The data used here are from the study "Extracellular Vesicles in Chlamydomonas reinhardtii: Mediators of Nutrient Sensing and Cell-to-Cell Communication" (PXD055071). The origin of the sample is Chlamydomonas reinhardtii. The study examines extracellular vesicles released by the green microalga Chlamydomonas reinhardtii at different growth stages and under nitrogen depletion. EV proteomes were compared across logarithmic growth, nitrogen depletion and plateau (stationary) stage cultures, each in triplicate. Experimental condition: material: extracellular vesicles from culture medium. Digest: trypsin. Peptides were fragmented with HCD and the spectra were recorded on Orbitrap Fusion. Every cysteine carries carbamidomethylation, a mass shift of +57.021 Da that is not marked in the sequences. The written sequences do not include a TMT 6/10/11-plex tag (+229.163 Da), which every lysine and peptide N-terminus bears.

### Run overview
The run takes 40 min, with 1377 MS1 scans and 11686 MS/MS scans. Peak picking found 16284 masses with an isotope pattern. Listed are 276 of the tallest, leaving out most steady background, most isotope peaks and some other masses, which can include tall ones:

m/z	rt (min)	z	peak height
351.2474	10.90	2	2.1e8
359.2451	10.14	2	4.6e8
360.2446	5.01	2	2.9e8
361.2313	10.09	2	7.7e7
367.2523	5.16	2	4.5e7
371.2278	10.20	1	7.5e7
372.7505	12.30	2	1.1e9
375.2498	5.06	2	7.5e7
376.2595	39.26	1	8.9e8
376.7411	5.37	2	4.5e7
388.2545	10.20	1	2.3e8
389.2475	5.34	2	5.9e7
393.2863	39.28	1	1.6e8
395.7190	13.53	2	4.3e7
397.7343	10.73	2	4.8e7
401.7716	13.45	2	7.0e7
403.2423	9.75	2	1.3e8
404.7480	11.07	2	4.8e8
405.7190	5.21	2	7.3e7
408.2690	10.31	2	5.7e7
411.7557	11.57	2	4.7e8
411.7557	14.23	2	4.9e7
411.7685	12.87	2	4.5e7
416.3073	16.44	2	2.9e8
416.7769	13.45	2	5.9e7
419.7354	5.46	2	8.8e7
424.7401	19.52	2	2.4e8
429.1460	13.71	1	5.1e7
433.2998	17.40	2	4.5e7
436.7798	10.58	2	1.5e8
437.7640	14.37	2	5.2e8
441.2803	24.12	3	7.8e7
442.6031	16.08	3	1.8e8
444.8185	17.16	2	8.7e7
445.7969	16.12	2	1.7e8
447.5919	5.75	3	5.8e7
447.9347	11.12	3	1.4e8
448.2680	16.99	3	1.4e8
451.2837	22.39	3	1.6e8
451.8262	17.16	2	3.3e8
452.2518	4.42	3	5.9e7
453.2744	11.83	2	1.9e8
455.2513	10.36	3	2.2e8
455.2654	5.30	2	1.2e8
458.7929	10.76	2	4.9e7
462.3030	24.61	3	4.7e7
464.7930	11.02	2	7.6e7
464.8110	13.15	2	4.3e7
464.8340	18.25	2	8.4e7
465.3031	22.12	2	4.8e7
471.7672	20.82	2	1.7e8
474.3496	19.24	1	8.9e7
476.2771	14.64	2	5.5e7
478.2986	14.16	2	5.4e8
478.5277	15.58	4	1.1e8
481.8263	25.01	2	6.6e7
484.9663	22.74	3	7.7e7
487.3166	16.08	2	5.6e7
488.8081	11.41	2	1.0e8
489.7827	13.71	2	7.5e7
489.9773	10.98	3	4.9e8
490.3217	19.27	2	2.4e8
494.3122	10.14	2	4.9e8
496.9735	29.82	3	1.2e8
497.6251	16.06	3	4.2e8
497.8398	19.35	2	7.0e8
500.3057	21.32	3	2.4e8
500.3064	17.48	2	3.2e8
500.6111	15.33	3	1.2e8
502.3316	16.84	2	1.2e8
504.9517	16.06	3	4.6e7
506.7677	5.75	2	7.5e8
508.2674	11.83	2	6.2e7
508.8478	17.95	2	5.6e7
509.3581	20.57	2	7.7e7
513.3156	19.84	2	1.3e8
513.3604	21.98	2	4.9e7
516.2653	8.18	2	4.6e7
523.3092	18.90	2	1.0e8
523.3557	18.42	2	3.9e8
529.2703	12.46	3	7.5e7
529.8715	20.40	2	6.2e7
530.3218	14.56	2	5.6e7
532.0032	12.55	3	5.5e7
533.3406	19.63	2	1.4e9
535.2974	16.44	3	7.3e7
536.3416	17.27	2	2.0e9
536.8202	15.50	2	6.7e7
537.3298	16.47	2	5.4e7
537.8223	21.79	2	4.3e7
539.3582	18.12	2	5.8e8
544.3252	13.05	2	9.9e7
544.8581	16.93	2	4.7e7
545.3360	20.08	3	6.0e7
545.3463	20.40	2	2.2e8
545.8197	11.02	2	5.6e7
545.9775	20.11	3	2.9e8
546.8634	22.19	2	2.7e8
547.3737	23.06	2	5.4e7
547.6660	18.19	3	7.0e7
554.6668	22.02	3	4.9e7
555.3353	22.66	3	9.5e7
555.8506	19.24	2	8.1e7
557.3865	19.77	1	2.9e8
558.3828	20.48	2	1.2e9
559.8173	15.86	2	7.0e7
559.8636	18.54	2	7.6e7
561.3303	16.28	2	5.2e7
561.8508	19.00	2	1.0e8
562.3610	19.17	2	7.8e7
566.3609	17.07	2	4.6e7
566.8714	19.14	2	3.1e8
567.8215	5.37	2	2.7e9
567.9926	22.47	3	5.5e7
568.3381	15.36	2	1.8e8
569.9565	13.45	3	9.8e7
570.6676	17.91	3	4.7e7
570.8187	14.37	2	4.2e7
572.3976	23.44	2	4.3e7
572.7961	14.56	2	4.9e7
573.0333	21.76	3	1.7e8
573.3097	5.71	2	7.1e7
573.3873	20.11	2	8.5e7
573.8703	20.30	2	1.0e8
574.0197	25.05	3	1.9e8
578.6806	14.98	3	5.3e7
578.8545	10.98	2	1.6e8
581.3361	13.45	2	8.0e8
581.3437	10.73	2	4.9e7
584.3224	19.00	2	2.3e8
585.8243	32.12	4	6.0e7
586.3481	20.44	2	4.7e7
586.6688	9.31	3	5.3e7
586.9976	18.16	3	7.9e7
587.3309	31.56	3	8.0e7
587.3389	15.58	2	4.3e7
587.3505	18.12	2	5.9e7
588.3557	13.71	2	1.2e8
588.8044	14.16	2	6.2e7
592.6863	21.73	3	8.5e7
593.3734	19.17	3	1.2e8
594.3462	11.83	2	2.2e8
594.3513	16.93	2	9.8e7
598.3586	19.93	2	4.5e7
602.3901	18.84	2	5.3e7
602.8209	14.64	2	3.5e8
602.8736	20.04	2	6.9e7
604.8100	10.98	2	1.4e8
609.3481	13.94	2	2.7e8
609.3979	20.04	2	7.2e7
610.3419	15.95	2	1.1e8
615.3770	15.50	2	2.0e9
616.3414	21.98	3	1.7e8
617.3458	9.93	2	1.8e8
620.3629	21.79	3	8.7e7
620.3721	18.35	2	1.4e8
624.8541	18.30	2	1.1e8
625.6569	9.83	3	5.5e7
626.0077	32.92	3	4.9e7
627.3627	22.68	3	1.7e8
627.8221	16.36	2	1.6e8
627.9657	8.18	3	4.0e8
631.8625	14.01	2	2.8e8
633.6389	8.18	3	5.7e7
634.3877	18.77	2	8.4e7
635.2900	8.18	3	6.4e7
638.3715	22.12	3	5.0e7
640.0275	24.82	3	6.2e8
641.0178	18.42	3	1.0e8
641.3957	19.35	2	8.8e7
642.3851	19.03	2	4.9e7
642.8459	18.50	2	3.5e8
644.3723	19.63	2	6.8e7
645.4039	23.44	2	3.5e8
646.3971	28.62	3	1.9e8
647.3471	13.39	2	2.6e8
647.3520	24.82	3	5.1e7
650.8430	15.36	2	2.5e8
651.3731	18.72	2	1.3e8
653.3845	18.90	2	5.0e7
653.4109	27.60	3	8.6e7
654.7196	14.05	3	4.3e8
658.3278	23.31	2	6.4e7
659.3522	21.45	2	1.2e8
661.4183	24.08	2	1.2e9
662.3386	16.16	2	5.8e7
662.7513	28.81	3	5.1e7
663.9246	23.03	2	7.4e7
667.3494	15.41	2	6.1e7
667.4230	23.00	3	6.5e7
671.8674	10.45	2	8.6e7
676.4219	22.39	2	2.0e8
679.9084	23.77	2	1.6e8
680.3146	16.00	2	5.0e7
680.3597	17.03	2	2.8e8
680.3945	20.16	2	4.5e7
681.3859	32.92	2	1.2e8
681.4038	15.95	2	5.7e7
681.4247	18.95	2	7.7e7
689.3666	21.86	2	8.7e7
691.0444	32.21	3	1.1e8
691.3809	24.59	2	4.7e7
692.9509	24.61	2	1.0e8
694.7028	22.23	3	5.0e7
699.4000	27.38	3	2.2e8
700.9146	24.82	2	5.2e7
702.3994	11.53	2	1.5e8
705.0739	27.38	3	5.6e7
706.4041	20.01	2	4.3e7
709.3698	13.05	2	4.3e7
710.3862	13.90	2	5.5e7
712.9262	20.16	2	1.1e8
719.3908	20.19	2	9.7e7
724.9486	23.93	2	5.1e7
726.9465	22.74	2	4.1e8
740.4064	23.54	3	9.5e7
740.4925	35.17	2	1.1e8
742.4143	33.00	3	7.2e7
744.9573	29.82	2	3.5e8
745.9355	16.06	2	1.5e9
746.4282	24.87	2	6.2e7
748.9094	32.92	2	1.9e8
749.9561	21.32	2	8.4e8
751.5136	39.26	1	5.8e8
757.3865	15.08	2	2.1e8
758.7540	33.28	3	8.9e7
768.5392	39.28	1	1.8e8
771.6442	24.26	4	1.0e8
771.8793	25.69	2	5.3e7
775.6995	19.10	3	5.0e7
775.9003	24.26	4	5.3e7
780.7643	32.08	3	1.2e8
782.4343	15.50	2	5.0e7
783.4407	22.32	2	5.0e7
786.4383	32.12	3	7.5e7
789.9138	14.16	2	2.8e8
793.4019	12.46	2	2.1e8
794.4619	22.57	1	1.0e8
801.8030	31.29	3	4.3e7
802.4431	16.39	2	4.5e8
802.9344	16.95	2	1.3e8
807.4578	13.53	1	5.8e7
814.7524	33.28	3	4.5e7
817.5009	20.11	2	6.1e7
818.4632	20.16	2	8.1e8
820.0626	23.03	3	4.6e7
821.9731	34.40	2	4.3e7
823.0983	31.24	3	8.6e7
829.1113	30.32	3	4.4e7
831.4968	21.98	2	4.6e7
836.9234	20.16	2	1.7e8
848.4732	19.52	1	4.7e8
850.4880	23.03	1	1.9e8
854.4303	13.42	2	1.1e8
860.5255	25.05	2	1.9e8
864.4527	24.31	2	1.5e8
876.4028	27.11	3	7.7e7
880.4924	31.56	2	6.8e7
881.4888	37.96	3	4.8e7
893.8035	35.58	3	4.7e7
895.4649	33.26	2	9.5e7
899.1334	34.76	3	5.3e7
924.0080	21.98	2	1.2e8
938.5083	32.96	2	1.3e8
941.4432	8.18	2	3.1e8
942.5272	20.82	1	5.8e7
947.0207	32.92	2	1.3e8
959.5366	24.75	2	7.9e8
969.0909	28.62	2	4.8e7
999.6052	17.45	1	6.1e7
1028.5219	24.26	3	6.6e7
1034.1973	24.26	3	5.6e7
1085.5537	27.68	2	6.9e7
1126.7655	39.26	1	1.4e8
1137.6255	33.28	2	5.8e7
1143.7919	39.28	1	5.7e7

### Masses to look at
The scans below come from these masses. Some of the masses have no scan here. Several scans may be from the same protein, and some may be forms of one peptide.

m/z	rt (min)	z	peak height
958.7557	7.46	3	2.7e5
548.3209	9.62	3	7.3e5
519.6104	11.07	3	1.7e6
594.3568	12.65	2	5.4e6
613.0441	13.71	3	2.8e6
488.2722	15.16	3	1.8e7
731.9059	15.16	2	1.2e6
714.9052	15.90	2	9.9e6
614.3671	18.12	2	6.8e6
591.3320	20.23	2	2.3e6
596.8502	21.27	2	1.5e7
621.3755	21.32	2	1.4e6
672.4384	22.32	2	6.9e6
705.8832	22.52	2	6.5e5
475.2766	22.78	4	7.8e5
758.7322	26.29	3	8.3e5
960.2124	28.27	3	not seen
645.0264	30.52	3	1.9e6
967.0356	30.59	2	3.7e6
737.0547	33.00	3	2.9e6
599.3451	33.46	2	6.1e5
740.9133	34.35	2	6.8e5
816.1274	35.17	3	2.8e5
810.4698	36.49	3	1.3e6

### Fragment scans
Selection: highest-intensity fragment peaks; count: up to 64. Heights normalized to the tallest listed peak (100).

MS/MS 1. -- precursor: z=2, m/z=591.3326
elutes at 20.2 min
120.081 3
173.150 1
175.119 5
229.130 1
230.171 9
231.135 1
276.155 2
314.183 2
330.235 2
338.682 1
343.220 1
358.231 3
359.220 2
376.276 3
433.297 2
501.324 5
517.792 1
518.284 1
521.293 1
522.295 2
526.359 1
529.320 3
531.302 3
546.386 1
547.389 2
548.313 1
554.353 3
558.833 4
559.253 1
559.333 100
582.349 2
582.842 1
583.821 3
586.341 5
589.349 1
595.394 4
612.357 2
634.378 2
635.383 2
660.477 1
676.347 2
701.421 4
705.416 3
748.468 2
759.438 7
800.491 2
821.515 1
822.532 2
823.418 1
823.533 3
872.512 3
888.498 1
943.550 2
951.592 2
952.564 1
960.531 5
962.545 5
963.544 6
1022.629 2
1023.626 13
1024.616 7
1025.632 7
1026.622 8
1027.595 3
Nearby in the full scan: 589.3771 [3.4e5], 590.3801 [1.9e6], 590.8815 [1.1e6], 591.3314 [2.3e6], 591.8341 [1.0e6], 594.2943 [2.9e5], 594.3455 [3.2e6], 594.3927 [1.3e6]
Annotation: 175.12: y(1) | 359.22: b(1) | 529.32: b(3) | 676.35: b(4) | 823.42: b(5) | 229.13: y(2)-NH3 | 589.35: y(5)-CH4SO | 612.36: b(4)-CH4SO | 872.51: b(6)-CH4SO | 943.55: b(7)-CH4SO | 501.32: a(3) | 559.33: p-CH4SO++ | 120.08: immonium F | 230.17: intact tag
Sequence: EGIM[+15.9949]FIAR
P(correct): 90%

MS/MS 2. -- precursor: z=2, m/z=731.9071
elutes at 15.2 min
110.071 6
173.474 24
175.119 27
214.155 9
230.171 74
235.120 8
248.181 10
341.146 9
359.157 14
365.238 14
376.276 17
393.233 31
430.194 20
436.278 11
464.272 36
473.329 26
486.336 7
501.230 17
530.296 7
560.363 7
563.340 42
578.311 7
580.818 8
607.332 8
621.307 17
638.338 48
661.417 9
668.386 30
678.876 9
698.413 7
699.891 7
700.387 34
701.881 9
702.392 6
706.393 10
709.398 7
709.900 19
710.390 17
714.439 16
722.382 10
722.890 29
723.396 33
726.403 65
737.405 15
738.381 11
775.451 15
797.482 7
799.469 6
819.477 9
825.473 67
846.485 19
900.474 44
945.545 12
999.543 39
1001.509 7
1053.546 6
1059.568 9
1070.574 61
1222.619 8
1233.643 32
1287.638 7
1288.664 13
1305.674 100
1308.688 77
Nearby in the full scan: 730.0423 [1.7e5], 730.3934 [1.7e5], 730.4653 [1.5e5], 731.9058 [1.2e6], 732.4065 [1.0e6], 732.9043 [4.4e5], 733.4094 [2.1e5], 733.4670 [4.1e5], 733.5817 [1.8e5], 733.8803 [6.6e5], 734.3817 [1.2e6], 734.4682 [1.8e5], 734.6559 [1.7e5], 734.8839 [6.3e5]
Annotation: 175.12: y(1) | 638.34: y(6) | 737.41: y(7) | 900.47: y(8) | 999.54: y(9) | 1070.57: y(10) | 393.23: b(1) | 464.27: b(2) | 563.34: b(3) | 726.40: b(4) | 825.47: b(5) | 530.30: b(7)++ | 580.82: b(8)++ | 621.31: y(6)-NH3 | 1053.55: y(10)-NH3 | 607.33: b(9)-H2O++ | 365.24: a(1) | 436.28: a(2) | 698.41: a(4) | 797.48: a(5) | 723.40: p-NH3++ | 235.12: PH internal | 110.07: immonium H | 230.17: intact tag
Sequence: YAVYVPHTAGR
P(correct): 99%

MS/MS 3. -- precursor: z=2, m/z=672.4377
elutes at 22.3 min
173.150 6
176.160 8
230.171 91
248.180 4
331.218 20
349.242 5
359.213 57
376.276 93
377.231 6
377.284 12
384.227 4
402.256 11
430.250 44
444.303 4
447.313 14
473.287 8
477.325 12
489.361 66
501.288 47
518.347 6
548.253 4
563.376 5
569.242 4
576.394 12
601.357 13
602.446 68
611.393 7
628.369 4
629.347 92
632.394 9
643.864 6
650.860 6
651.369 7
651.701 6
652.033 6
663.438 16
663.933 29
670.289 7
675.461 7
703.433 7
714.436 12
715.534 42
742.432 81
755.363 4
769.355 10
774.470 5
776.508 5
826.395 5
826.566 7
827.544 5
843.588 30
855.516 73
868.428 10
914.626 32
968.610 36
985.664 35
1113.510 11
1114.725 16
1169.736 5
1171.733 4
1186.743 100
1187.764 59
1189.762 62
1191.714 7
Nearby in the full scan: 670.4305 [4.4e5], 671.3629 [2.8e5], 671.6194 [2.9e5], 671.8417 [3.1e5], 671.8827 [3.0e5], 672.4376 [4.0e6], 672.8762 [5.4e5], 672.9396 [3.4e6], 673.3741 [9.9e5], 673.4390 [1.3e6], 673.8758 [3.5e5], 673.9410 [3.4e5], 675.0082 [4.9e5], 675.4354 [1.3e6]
Annotation: 376.28: y(1) | 489.36: y(2) | 602.45: y(3) | 715.53: y(4) | 843.59: y(5) | 914.63: y(6) | 985.66: y(7) | 359.21: b(1) | 430.25: b(2) | 501.29: b(3) | 629.35: b(4) | 742.43: b(5) | 855.52: b(6) | 826.57: y(5)-NH3 | 331.22: a(1) | 402.26: a(2) | 714.44: a(5) | 663.44: p-H2O++ | 384.23: AAQI internal | 230.17: intact tag
Sequence: EAAQIIIK
P(correct): 99%

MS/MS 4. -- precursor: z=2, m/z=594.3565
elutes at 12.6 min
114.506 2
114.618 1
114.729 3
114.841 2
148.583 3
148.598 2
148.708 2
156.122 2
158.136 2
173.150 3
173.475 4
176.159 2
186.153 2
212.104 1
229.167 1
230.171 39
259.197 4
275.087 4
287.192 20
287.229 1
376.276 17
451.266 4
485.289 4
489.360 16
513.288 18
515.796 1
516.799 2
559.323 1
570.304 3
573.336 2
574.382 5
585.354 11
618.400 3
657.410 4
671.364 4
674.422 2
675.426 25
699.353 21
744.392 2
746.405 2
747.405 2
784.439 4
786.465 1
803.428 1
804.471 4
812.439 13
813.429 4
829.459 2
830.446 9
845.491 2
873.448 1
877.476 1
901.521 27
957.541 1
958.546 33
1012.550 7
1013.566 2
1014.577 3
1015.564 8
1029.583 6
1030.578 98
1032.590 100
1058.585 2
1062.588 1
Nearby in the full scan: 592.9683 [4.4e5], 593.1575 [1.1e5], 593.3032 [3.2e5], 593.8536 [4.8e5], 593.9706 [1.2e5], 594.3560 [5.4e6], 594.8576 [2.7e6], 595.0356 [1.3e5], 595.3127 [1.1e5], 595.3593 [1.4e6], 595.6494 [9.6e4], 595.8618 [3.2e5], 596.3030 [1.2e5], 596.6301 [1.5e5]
Annotation: 376.28: y(1) | 489.36: y(2) | 618.40: y(3) | 675.43: y(4) | 804.47: y(5) | 901.52: y(6) | 451.27: y(6)++ | 287.19: b(1) | 513.29: b(3) | 570.30: b(4) | 699.35: b(5) | 812.44: b(6) | 657.41: y(4)-H2O | 786.47: y(5)-H2O | 259.20: a(1) | 485.29: a(3) | 784.44: a(6) | 585.35: p-H2O++ | 230.17: intact tag
Sequence: GPEGELK
P(correct): 99%

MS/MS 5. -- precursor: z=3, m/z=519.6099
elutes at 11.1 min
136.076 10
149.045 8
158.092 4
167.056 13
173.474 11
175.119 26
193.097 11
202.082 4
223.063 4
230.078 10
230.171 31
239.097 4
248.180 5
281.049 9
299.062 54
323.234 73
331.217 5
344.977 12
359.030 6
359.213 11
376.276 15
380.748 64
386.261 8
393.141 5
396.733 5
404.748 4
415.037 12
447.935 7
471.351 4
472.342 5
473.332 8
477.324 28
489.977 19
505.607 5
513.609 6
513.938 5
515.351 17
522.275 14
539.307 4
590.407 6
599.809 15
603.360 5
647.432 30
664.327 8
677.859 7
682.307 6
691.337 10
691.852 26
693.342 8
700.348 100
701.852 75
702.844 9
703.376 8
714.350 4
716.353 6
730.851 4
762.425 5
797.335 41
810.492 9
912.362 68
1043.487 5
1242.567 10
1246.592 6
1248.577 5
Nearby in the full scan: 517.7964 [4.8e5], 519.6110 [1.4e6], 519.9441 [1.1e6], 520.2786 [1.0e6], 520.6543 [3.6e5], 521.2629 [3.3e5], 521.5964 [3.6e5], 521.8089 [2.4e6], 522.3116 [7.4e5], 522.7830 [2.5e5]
Annotation: 175.12: y(1) | 323.23: y(3)++ | 380.75: y(4)++ | 599.81: y(7)++ | 359.21: b(1) | 522.28: b(2) | 682.31: b(3) | 797.34: b(4) | 912.36: b(5) | 691.85: b(7)++ | 158.09: y(1)-NH3 | 515.35: y(2)-NH3 | 331.22: a(1) | 513.61: p-H2O+++ | 513.94: p-NH3+++ | 136.08: immonium Y | 230.17: intact tag
Sequence: EYCDDIKR
P(correct): 99%

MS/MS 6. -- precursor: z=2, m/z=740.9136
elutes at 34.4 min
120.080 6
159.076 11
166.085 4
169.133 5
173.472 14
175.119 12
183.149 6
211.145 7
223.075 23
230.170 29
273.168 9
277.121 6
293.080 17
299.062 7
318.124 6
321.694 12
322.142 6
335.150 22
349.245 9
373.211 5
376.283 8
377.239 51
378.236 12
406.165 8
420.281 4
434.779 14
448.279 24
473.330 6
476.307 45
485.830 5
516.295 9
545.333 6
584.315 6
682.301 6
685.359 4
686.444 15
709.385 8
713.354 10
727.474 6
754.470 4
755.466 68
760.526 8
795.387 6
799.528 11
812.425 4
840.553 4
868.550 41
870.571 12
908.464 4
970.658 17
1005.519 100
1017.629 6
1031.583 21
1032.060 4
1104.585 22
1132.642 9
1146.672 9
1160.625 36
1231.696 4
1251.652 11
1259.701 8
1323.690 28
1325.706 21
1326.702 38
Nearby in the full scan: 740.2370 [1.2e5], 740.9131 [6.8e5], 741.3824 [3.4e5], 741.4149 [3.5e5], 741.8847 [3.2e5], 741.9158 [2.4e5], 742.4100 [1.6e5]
Annotation: 175.12: y(1) | 335.15: y(2) | 682.30: y(5) | 795.39: y(6) | 908.46: y(7) | 1005.52: y(8) | 1104.59: y(9) | 377.24: b(1) | 476.31: b(2) | 686.44: b(4) | 799.53: b(5) | 870.57: b(6) | 1017.63: b(7) | 1146.67: b(8) | 318.12: y(2)-NH3 | 349.25: a(1) | 120.08: immonium F | 230.17: intact tag
Sequence: FVPIIAFECR
P(correct): 99%

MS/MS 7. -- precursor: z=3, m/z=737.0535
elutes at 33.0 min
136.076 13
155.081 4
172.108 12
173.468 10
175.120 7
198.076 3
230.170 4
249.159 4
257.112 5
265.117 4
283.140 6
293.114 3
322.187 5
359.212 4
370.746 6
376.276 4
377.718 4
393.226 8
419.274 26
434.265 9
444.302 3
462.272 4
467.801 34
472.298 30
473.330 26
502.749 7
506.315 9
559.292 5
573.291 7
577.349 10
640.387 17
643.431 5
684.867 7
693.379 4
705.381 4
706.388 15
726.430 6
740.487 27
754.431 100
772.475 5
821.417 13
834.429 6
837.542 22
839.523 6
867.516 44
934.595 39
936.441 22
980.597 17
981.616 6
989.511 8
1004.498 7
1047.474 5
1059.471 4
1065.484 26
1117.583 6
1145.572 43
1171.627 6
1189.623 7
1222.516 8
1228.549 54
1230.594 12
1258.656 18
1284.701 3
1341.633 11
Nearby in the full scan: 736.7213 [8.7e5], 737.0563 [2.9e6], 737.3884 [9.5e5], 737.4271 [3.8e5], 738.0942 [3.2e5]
Annotation: 175.12: y(1) | 322.19: y(2) | 393.23: y(3) | 506.32: y(4) | 577.35: y(5) | 706.39: y(6) | 821.42: y(7) | 936.44: y(8) | 1065.48: y(9) | 1228.55: y(10) | 1341.63: y(11) | 359.21: b(1) | 472.30: b(2) | 640.39: b(4) | 754.43: b(5) | 867.52: b(6) | 980.60: b(7) | 1047.47: y(9)-H2O | 444.30: a(2) | 726.43: a(5) | 839.52: a(6) | 265.12: YE-CO internal | 283.14: PAN internal | 293.11: YE internal | 136.08: immonium Y | 230.17: intact tag
Sequence: EIPANIIYEDDEALAFR picked at isotope +1
P(correct): 99%

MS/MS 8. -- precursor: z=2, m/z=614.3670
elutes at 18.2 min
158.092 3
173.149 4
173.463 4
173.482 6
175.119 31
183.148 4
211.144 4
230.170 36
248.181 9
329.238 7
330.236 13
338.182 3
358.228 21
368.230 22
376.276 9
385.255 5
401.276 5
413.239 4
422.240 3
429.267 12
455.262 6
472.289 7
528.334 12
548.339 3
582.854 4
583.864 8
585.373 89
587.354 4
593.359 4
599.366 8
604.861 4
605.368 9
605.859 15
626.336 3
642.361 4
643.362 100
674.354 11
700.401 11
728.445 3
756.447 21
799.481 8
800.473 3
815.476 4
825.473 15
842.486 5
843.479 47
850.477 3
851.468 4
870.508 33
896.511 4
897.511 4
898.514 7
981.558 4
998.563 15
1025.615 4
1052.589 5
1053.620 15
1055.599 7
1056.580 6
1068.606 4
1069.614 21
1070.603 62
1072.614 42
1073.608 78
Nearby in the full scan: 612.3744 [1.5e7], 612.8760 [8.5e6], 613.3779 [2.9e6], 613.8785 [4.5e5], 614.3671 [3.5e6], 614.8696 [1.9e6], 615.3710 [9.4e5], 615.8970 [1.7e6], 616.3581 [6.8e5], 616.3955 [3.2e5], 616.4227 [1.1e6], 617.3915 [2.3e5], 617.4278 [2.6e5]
Annotation: 175.12: y(1) | 385.26: y(3) | 472.29: y(4) | 585.37: y(5) | 700.40: y(6) | 870.51: y(8) | 358.23: b(1) | 429.27: b(2) | 528.33: b(3) | 643.36: b(4) | 756.45: b(5) | 843.48: b(6) | 1053.62: b(8) | 158.09: y(1)-NH3 | 368.23: y(3)-NH3 | 455.26: y(4)-NH3 | 626.34: b(4)-NH3 | 825.47: b(6)-H2O | 330.24: a(1) | 401.28: a(2) | 1025.62: a(8) | 605.37: p-H2O++ | 605.86: p-NH3++ | 183.15: PL-CO internal | 211.14: PL internal | 230.17: intact tag
Sequence: QAVDISPLR
P(correct): 99%

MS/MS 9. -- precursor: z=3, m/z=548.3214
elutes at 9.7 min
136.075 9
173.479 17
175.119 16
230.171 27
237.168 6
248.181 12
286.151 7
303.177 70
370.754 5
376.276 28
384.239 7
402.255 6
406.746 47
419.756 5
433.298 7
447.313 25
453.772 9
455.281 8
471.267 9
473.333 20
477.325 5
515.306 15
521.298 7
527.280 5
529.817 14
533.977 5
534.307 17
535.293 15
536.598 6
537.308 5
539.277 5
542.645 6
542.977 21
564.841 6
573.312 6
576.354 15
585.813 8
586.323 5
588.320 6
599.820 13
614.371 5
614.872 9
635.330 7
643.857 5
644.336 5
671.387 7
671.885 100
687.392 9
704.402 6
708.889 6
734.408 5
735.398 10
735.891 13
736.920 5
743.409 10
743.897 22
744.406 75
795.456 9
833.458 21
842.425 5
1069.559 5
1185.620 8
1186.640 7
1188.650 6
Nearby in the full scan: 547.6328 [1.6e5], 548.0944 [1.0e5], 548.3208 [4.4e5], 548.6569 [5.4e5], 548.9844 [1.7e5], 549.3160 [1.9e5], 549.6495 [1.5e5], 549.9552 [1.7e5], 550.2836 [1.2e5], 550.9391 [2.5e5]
Annotation: 376.28: y(1) | 473.33: y(2) | 237.17: y(2)++ | 734.41: y(4) | 384.24: b(5)++ | 419.76: b(6)++ | 455.28: b(7)++ | 1069.56: b(8) | 535.29: b(8)++ | 585.81: b(9)++ | 542.65: p-NH3+++ | 230.17: intact tag
Sequence: RGPVQAACTPK
P(correct): 70%

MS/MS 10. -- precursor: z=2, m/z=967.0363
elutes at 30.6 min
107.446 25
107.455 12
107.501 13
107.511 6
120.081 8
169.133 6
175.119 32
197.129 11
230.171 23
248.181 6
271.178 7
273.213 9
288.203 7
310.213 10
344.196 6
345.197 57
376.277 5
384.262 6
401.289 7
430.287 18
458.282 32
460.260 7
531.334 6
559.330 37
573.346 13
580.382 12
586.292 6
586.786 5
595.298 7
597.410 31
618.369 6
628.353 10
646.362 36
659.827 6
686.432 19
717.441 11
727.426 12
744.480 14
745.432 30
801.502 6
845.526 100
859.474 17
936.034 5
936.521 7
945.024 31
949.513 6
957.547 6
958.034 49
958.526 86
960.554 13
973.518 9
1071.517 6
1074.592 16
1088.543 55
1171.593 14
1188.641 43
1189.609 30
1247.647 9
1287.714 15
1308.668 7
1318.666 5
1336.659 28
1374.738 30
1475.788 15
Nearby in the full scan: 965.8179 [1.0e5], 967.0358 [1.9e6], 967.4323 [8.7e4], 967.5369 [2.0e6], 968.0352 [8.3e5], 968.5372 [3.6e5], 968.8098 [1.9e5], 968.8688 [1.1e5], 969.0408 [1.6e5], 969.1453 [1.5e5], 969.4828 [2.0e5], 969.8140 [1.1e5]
Annotation: 175.12: y(1) | 288.20: y(2) | 401.29: y(3) | 597.41: y(5) | 744.48: y(6) | 845.53: y(7) | 960.55: y(8) | 1074.59: y(9) | 1188.64: y(10) | 1287.71: y(11) | 1374.74: y(12) | 1475.79: y(13) | 345.20: b(1) | 458.28: b(2) | 559.33: b(3) | 646.36: b(4) | 745.43: b(5) | 859.47: b(6) | 973.52: b(7) | 1088.54: b(8) | 1336.66: b(10) | 271.18: y(2)-NH3 | 384.26: y(3)-NH3 | 580.38: y(5)-NH3 | 628.35: b(4)-H2O | 727.43: b(5)-H2O | 1071.52: b(8)-NH3 | 430.29: a(2) | 531.33: a(3) | 618.37: a(4) | 1308.67: a(10) | 958.03: p-H2O++ | 958.53: p-NH3++ | 169.13: PV-CO internal | 197.13: PV internal | 310.21: PVI internal | 344.20: FPV internal | 120.08: immonium F | 230.17: intact tag
Sequence: DLTSVNNDTFPVIIR
P(correct): 99%

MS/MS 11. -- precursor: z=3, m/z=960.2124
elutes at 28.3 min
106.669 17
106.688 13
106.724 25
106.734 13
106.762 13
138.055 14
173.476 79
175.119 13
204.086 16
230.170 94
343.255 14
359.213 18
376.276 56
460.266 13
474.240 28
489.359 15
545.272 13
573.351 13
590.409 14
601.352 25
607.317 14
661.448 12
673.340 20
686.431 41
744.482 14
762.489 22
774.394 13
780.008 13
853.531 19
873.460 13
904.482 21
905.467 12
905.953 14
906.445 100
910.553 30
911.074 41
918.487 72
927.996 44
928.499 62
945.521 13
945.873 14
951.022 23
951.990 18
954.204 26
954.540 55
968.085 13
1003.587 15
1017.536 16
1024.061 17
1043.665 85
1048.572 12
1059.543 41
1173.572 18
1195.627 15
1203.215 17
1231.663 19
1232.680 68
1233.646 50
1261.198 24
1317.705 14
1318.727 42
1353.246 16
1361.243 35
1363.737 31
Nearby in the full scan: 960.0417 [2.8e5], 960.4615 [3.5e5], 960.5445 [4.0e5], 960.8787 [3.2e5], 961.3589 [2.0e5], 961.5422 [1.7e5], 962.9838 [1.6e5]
Annotation: 376.28: y(1) | 489.36: y(2) | 590.41: y(3) | 661.45: y(4) | 762.49: y(5) | 1043.67: y(8) | 744.48: y(10)++ | 780.01: y(11)++ | 853.53: y(12)++ | 910.55: y(13)++ | 968.09: y(14)++ | 1003.59: y(15)++ | 1203.22: y(19)++ | 359.21: b(1) | 474.24: b(2) | 545.27: b(3) | 673.34: b(4) | 774.39: b(5) | 873.46: b(6) | 1173.57: b(9) | 918.49: b(13)++ | 1195.63: b(19)++ | 954.20: p-H2O+++ | 954.54: p-NH3+++ | 230.17: intact tag
Sequence: EDAQTVAN[+0.9840]NFASKPLATATIK
P(correct): 75%
Lower-ranked matches: EDAQTVANN[+0.9840]FASKPLATATIK, probability 20%
These differ only in where the modification sits.

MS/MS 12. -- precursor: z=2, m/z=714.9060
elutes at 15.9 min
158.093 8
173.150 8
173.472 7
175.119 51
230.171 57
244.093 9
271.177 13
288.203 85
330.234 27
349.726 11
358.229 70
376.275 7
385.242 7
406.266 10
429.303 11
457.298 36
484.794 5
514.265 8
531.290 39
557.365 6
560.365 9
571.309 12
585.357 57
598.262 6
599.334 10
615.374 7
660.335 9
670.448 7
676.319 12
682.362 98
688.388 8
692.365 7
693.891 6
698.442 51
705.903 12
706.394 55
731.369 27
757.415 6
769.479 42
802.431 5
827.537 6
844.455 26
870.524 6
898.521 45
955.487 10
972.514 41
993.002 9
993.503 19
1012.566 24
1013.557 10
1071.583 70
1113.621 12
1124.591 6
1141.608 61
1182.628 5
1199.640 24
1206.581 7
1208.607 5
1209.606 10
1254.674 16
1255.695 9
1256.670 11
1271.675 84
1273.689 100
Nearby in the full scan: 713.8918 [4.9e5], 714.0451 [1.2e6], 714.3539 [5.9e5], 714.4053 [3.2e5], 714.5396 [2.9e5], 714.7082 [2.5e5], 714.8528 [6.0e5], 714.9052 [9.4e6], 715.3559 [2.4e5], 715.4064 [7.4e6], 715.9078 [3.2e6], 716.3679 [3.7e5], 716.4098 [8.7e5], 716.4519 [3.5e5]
Annotation: 175.12: y(1) | 288.20: y(2) | 531.29: y(4) | 660.34: y(5) | 731.37: y(6) | 844.46: y(7) | 972.51: y(8) | 1071.58: y(9) | 358.23: b(1) | 457.30: b(2) | 585.36: b(3) | 698.44: b(4) | 769.48: b(5) | 898.52: b(6) | 1012.57: b(7) | 1141.61: b(8) | 158.09: y(1)-NH3 | 271.18: y(2)-NH3 | 514.27: y(4)-NH3 | 955.49: y(8)-NH3 | 330.23: a(1) | 429.30: a(2) | 557.37: a(3) | 670.45: a(4) | 870.52: a(6) | 705.90: p-H2O++ | 706.39: p-NH3++ | 244.09: EN internal | 230.17: intact tag
Sequence: QVQLAENEIR
P(correct): 99%

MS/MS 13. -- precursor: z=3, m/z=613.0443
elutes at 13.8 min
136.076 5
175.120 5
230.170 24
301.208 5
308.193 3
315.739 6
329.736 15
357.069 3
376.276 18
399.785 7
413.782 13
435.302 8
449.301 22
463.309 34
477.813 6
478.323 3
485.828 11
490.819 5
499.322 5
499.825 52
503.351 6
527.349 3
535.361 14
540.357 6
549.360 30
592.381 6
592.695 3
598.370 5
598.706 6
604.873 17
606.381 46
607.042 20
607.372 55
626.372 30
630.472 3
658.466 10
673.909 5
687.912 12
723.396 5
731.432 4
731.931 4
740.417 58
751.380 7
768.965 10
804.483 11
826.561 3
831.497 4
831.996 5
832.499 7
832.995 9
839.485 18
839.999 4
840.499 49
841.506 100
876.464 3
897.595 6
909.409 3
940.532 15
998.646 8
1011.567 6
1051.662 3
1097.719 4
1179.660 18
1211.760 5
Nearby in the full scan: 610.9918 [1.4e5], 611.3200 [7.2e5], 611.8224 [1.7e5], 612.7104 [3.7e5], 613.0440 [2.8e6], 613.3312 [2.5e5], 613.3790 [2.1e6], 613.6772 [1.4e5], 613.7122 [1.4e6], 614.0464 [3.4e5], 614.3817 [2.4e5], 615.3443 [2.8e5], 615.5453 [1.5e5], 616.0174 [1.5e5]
Annotation: 376.28: y(1) | 463.31: y(2) | 626.37: y(3) | 740.42: y(4) | 839.49: y(5) | 940.53: y(6) | 1011.57: y(7) | 1179.66: y(9) | 768.97: y(10)++ | 301.21: b(1) | 658.47: b(2) | 329.74: b(2)++ | 826.56: b(4) | 413.78: b(4)++ | 897.60: b(5) | 449.30: b(5)++ | 998.65: b(6) | 499.83: b(6)++ | 1097.72: b(7) | 549.36: b(7)++ | 1211.76: b(8) | 606.38: b(8)++ | 687.91: b(9)++ | 731.43: b(10)++ | 723.40: y(4)-NH3 | 490.82: b(6)-H2O++ | 540.36: b(7)-H2O++ | 630.47: a(2) | 607.04: p-H2O+++ | 607.37: p-NH3+++ | 136.08: immonium Y | 230.17: intact tag | 731.93: b(10)++ M+1
Sequence: AKPAATVNYSK
P(correct): 99%

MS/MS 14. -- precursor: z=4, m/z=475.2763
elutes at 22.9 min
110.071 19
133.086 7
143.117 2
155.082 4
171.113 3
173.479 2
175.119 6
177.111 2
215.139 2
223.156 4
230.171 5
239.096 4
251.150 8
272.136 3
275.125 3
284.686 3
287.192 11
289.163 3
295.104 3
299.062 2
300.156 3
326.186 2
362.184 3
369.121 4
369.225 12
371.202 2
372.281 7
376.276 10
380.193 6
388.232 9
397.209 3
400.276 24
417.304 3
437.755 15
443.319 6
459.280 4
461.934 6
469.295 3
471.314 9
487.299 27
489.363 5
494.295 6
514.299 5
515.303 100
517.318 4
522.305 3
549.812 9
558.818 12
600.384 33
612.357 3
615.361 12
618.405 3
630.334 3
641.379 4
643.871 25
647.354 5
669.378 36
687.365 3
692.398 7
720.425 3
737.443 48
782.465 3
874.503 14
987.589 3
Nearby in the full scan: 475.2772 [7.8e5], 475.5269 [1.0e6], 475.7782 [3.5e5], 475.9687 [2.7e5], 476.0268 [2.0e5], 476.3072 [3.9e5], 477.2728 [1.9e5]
Annotation: 175.12: y(1) | 289.16: y(2) | 388.23: y(3) | 487.30: y(4) | 600.38: y(5) | 737.44: y(6) | 369.23: y(6)++ | 874.50: y(7) | 437.76: y(7)++ | 987.59: y(8) | 494.30: y(8)++ | 558.82: y(9)++ | 615.36: y(10)++ | 643.87: y(11)++ | 692.40: y(12)++ | 461.93: y(12)+++ | 287.19: b(1) | 400.28: b(2) | 515.30: b(3) | 612.36: b(4) | 669.38: b(5) | 782.47: b(6) | 272.14: y(2)-NH3 | 371.20: y(3)-NH3 | 549.81: y(9)-H2O++ | 372.28: a(2) | 641.38: a(5) | 143.12: GL-CO internal | 155.08: PG internal | 171.11: GL internal | 223.16: LH-CO internal | 251.15: LH internal | 275.13: HH internal | 300.16: GLE internal | 362.18: ELH-H2O internal | 380.19: ELH internal | 397.21: PGLE internal | 647.35: PGLELH internal | 110.07: immonium H | 230.17: intact tag
Sequence: GLDPGLELHHIVVNR
P(correct): 99%

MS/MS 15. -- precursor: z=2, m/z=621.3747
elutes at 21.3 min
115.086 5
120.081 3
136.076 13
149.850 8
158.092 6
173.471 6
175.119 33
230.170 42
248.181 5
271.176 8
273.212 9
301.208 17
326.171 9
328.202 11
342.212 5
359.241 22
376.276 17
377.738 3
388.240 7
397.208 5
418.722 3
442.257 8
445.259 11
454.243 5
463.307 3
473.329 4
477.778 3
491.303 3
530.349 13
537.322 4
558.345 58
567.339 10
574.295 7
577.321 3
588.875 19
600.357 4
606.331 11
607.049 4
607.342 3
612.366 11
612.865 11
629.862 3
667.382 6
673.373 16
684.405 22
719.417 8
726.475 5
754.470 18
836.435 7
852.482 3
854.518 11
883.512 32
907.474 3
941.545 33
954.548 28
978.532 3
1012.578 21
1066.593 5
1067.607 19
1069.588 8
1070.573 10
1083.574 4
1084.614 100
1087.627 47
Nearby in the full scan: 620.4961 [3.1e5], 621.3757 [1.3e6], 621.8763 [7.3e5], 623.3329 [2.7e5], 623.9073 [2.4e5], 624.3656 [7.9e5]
Annotation: 175.12: y(1) | 359.24: y(3) | 684.41: y(6) | 854.52: y(8) | 941.55: y(9) | 301.21: b(1) | 388.24: b(2) | 445.26: b(3) | 558.35: b(4) | 754.47: b(6) | 883.51: b(7) | 954.55: b(8) | 158.09: y(1)-NH3 | 271.18: y(2)-NH3 | 342.21: y(3)-NH3 | 667.38: y(6)-NH3 | 273.21: a(1) | 530.35: a(4) | 726.48: a(6) | 612.37: p-H2O++ | 612.87: p-NH3++ | 326.17: PVE internal | 397.21: PVEA internal | 230.17: intact tag
Sequence: ASGLPVEALR
P(correct): 99%

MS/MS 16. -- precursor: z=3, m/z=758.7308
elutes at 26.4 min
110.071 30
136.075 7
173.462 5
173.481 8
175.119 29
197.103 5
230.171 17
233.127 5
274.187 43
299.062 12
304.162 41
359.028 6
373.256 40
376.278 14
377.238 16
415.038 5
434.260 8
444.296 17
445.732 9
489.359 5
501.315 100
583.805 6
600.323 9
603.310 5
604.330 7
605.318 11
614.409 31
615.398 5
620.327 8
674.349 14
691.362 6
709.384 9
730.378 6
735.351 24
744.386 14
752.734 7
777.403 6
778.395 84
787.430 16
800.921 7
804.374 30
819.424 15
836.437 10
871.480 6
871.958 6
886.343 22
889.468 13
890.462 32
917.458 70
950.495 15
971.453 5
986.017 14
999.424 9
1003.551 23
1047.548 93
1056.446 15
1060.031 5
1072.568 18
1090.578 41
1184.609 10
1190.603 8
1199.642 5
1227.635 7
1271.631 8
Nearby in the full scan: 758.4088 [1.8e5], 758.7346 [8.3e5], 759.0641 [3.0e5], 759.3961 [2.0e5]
Annotation: 175.12: y(1) | 304.16: y(2) | 603.31: y(5) | 674.35: y(6) | 787.43: y(7) | 950.50: y(8) | 1047.55: y(9) | 1184.61: y(10) | 1271.63: y(11) | 444.30: b(2) | 604.33: b(3) | 691.36: b(4) | 819.42: b(5) | 890.46: b(6) | 1003.55: b(7) | 1090.58: b(8) | 1227.64: b(9) | 744.39: b(11)++ | 800.92: b(12)++ | 836.44: b(13)++ | 871.96: b(14)++ | 986.02: b(16)++ | 583.81: y(10)-H2O++ | 1072.57: b(8)-H2O | 605.32: b(9)-H2O++ | 1199.64: a(9) | 752.73: p-H2O+++ | 110.07: immonium H | 136.08: immonium Y | 230.17: intact tag
Sequence: LTCSQALSHPYLAALDER
P(correct): 99%

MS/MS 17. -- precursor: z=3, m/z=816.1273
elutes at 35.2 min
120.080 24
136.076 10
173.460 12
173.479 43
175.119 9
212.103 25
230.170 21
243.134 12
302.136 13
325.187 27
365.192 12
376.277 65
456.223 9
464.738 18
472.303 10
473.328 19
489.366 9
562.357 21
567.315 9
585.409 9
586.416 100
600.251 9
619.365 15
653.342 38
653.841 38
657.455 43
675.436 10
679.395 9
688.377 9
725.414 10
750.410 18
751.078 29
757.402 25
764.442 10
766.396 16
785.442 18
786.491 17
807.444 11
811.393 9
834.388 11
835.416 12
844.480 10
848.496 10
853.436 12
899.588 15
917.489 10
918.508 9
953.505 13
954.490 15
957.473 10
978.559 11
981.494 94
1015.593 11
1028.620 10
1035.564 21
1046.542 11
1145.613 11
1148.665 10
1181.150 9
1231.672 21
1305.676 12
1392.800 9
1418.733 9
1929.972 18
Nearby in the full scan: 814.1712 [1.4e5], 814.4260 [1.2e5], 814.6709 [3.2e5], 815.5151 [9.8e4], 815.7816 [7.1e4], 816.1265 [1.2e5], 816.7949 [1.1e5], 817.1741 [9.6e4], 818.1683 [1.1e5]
Annotation: 376.28: y(1) | 489.37: y(2) | 586.42: y(3) | 657.46: y(4) | 786.49: y(5) | 899.59: y(6) | 1028.62: y(7) | 472.30: b(2) | 619.37: b(3) | 766.40: b(4) | 853.44: b(5) | 981.49: b(6) | 1305.68: b(9) | 1418.73: b(10) | 562.36: y(8)-H2O++ | 1035.56: y(16)-H2O++ | 835.42: b(5)-H2O | 953.51: a(6) | 212.10: PN internal | 243.13: LE internal | 325.19: PNL internal | 567.32: PNLLE internal | 120.08: immonium F | 230.17: intact tag
Sequence: EIFM[+15.9949]SQPNLLELEAPIK
P(correct): 99%

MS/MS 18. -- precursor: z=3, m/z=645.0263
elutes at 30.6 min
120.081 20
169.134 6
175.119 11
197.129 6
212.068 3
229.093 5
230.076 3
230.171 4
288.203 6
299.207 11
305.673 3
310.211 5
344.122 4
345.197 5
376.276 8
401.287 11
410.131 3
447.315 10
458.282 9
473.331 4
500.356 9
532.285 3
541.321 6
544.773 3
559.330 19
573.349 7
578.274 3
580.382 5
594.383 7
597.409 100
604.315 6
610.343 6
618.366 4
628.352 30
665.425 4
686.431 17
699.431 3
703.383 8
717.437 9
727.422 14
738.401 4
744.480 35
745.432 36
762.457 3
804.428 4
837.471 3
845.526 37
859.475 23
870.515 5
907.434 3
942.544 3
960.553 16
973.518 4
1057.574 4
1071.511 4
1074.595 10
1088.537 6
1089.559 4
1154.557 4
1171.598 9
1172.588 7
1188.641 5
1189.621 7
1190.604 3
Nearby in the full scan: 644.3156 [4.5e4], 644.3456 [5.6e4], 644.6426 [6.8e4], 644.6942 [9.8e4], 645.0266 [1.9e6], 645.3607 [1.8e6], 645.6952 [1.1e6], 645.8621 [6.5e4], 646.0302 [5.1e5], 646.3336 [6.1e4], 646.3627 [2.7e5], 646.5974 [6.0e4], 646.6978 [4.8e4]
Same neutral mass as scan 10, at another charge and at about the same time. Recurring here: scan 10's y(2), y(3), y(5), y(6), y(7), y(8), y(9) and y(10).
Annotation: 175.12: y(1) | 288.20: y(2) | 401.29: y(3) | 500.36: y(4) | 597.41: y(5) | 299.21: y(5)++ | 744.48: y(6) | 845.53: y(7) | 960.55: y(8) | 1074.60: y(9) | 1188.64: y(10) | 738.40: y(13)++ | 345.20: b(1) | 458.28: b(2) | 559.33: b(3) | 745.43: b(5) | 859.48: b(6) | 973.52: b(7) | 1088.54: b(8) | 580.38: y(5)-NH3 | 942.54: y(8)-H2O | 1057.57: y(9)-NH3 | 541.32: b(3)-H2O | 628.35: b(4)-H2O | 727.42: b(5)-H2O | 1071.51: b(8)-NH3 | 717.44: a(5) | 169.13: PV-CO internal | 197.13: PV internal | 229.09: NN internal | 230.08: ND internal | 310.21: PVI internal | 344.12: NND internal | 120.08: immonium F | 230.17: intact tag
Sequence: DLTSVNNDTFPVIIR
P(correct): 99%

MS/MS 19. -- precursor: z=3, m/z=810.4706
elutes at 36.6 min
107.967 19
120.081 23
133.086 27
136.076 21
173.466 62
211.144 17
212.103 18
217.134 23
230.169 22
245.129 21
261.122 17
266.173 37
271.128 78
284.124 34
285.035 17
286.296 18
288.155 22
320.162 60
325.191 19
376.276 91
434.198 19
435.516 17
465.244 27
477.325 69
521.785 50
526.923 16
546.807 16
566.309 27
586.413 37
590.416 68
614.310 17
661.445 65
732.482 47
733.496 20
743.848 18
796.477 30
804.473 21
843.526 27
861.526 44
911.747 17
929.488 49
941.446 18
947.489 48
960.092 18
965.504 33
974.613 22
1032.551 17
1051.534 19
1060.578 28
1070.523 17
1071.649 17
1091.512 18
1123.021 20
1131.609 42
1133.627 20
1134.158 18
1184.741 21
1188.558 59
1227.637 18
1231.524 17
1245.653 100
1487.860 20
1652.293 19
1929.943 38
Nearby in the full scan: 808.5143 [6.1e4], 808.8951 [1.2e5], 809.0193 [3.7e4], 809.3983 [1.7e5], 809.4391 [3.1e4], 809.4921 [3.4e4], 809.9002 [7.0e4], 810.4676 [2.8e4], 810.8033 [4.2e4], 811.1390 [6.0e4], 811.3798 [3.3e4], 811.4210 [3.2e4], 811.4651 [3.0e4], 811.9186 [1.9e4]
Annotation: 376.28: y(1) | 477.33: y(2) | 661.45: y(4) | 732.48: y(5) | 861.53: y(6) | 974.61: y(7) | 1184.74: y(9) | 947.49: b(7) | 1060.58: b(8) | 1131.61: b(9) | 1245.65: b(10) | 929.49: b(7)-H2O | 1227.64: b(10)-H2O | 804.47: p-H2O+++ | 230.17: intact tag
Sequence: TLEADSTLANPLLEAALTK
P(correct): 99%

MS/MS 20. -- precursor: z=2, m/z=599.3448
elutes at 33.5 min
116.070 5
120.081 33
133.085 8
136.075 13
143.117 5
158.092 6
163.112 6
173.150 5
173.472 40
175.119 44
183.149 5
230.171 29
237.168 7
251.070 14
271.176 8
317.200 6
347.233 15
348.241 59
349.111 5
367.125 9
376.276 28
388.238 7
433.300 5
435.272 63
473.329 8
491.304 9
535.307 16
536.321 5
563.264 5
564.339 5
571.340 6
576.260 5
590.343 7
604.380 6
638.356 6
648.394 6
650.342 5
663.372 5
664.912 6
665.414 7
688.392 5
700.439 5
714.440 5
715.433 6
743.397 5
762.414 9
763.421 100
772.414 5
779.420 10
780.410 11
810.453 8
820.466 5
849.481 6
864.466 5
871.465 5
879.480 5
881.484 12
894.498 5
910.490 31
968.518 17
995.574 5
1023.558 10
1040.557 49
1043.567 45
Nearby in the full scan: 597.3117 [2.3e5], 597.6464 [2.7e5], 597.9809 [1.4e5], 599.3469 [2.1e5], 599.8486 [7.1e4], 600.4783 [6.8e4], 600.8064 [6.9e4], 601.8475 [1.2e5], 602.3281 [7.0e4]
Annotation: 175.12: y(1) | 435.27: y(3) | 663.37: y(5) | 810.45: y(6) | 881.48: y(7) | 317.20: b(1) | 388.24: b(2) | 535.31: b(3) | 648.39: b(4) | 763.42: b(5) | 910.49: b(6) | 1023.56: b(7) | 158.09: y(1)-NH3 | 271.18: y(2)-NH3 | 864.47: y(7)-NH3 | 995.57: a(7) | 590.34: p-H2O++ | 120.08: immonium F | 230.17: intact tag
Sequence: SAFLDFLR
P(correct): 99%

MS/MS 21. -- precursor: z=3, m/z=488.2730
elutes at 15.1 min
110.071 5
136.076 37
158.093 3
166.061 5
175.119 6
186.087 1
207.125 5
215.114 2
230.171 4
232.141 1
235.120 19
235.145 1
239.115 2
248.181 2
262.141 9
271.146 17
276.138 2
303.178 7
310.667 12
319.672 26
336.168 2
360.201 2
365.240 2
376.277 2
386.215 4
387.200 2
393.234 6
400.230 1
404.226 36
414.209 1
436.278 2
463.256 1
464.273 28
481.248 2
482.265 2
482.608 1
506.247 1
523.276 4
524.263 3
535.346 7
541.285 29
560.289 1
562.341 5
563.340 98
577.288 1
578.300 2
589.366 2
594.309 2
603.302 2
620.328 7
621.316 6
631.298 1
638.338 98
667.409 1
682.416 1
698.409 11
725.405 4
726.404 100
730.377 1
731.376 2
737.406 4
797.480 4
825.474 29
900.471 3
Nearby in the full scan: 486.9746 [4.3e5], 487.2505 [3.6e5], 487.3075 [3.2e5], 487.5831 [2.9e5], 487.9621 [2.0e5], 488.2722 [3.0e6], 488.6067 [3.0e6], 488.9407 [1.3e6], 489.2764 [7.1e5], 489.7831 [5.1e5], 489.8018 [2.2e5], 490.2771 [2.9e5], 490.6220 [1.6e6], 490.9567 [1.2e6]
The same neutral mass as scan 2, at another charge and at about the same time. Shared peaks include scan 2's b(2), b(3), b(4), b(5), y(1), y(6), y(7) and y(8).
Annotation: 175.12: y(1) | 232.14: y(2) | 303.18: y(3) | 404.23: y(4) | 541.29: y(5) | 271.15: y(5)++ | 638.34: y(6) | 319.67: y(6)++ | 737.41: y(7) | 900.47: y(8) | 393.23: b(1) | 464.27: b(2) | 563.34: b(3) | 726.40: b(4) | 825.47: b(5) | 158.09: y(1)-NH3 | 215.11: y(2)-NH3 | 386.22: y(4)-H2O | 387.20: y(4)-NH3 | 523.28: y(5)-H2O | 524.26: y(5)-NH3 | 262.14: y(5)-H2O++ | 620.33: y(6)-H2O | 621.32: y(6)-NH3 | 310.67: y(6)-H2O++ | 360.20: y(7)-H2O++ | 365.24: a(1) | 436.28: a(2) | 535.35: a(3) | 698.41: a(4) | 797.48: a(5) | 482.27: p-H2O+++ | 207.13: PH-CO internal | 235.12: PH internal | 239.12: HT internal | 336.17: PHT internal | 110.07: immonium H | 136.08: immonium Y | 230.17: intact tag
Sequence: YAVYVPHTAGR
P(correct): 99%

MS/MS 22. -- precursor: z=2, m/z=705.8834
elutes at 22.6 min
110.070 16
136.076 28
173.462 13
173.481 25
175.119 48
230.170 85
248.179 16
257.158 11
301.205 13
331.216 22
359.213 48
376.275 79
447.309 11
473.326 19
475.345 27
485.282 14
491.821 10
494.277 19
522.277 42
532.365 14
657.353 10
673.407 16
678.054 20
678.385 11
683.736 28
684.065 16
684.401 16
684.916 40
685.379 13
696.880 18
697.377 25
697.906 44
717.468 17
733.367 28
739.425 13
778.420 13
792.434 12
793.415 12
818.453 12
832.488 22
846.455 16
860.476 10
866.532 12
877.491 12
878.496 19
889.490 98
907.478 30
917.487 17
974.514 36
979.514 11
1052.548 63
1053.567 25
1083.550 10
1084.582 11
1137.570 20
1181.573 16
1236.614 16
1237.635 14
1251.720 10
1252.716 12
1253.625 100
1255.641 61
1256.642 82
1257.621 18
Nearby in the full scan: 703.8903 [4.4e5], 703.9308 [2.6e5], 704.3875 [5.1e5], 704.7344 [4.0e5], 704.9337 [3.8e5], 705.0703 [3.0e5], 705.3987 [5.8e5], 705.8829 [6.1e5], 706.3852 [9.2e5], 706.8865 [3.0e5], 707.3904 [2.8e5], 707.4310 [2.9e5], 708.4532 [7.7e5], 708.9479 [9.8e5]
Annotation: 175.12: y(1) | 494.28: y(4) | 678.39: y(6) | 792.43: y(7) | 889.49: y(8) | 1052.55: y(9) | 359.21: b(1) | 522.28: b(2) | 733.37: b(4) | 846.46: b(5) | 917.49: b(6) | 974.51: b(7) | 1137.57: b(8) | 257.16: y(2)-NH3 | 331.22: a(1) | 696.88: p-H2O++ | 697.38: p-NH3++ | 136.08: immonium Y | 230.17: intact tag
Sequence: EYPNIAGYVR
P(correct): 99%

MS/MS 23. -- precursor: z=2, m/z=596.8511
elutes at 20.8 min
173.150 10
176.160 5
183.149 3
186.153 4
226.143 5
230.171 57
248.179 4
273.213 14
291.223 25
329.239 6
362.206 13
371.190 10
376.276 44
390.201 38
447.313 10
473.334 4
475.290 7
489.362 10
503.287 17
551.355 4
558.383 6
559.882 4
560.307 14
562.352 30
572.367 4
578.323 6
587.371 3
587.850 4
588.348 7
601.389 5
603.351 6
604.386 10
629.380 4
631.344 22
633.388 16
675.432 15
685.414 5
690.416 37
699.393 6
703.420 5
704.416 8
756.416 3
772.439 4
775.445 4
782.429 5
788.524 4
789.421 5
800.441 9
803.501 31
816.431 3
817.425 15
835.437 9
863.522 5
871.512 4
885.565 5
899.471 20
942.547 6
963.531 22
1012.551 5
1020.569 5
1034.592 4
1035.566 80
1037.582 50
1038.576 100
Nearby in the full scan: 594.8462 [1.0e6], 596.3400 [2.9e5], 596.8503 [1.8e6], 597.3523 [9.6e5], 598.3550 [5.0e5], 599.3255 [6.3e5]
Annotation: no ion series assigned
Sequence: none found

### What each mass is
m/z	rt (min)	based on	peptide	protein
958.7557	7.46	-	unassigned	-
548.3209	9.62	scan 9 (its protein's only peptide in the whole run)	RGPVQAACTPK (uncertain)	NADPH:adrenodoxin oxidoreductase, mitochondrial (A0A2K3CZ17), if the peptide is right (rests on one peptide)
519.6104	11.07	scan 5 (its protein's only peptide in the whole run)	EYCDDIKR	tyrosine--tRNA ligase (A0A2K3DVA7) (rests on one peptide)
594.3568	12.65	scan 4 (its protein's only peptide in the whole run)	GPEGELK	CrCDPK1 (rests on one peptide)
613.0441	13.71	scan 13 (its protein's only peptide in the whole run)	AKPAATVNYSK	IFT46 (rests on one peptide)
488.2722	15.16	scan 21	YAVYVPHTAGR	Small ribosomal subunit protein uS7 domain-containing protein (A0A2K3DQA6)
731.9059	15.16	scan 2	YAVYVPHTAGR	Small ribosomal subunit protein uS7 domain-containing protein (A0A2K3DQA6)
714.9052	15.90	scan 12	QVQLAENEIR	Serine/threonine-protein phosphatase (Q9XGU3)
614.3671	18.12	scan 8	QAVDISPLR	Small ribosomal subunit protein uS7 domain-containing protein (A0A2K3DQA6)
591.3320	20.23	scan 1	EGIM[+15.9949]FIAR	Uncharacterized protein (A8J6T1)
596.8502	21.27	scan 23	unassigned	-
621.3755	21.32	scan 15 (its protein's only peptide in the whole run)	ASGLPVEALR	a variant or close relative of Glycoside hydrolase family 42 N-terminal domain-containing protein (A0A2K3E3L8) (rests on one peptide)
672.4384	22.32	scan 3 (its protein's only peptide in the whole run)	EAAQIIIK	phosphoglucomutase (alpha-D-glucose-1,6-bisphosphate-dependent) (A8J8Z1) (rests on one peptide)
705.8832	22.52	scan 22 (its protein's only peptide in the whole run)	EYPNIAGYVR	Uncharacterized protein (A8IVD4) (rests on one peptide)
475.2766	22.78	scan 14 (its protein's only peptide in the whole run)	GLDPGLELHHIVVNR	Amine oxidase domain-containing protein (A8J3K3) (rests on one peptide)
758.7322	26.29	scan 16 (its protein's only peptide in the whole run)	LTCSQALSHPYLAALDER	Protein kinase domain-containing protein (A0A2K3D5B0) (rests on one peptide)
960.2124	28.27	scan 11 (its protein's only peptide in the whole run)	EDAQTVAN[+0.9840]NFASKPLATATIK (site uncertain)	Pherophorin domain-containing protein (A0A2K3DM66) (rests on one peptide)
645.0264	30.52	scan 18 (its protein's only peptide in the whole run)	DLTSVNNDTFPVIIR	RING-type E3 ubiquitin transferase (A8IE95) (rests on one peptide)
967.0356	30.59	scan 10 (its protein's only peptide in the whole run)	DLTSVNNDTFPVIIR	RING-type E3 ubiquitin transferase (A8IE95) (rests on one peptide)
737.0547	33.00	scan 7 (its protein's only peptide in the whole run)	EIPANIIYEDDEALAFR picked at isotope +1	Uncharacterized protein (A8HVN9) (rests on one peptide)
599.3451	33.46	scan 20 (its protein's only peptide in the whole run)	SAFLDFLR	NAD(+) diphosphatase (A0A2K3DD43) (rests on one peptide)
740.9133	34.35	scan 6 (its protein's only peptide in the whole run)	FVPIIAFECR	Uncharacterized protein (A0A2K3DD74) (rests on one peptide)
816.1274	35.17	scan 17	EIFM[+15.9949]SQPNLLELEAPIK	Serine/threonine-protein phosphatase (Q9XGU3)
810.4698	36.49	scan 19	TLEADSTLANPLLEAALTK	Uncharacterized protein (A8J6T1)

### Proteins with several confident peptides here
- Scans 1 and 19: 2 peptides of Uncharacterized protein (CHLRE_17g728150v5, A8J6T1). These scans cover residues 40-47 and 115-133 of its 202 residues.
- Scans 2, 8 and 21: 2 peptides of Small ribosomal subunit protein uS7 domain-containing protein (CHLRE_06g290950v5, A0A2K3DQA6). These scans cover residues 34-44 and 126-134 of its 193 residues.
- Scans 12 and 17: 2 peptides of Serine/threonine-protein phosphatase (CHLRE_06g292550v5, Q9XGU3). These scans cover residues 24-33 and 41-57 of its 304 residues.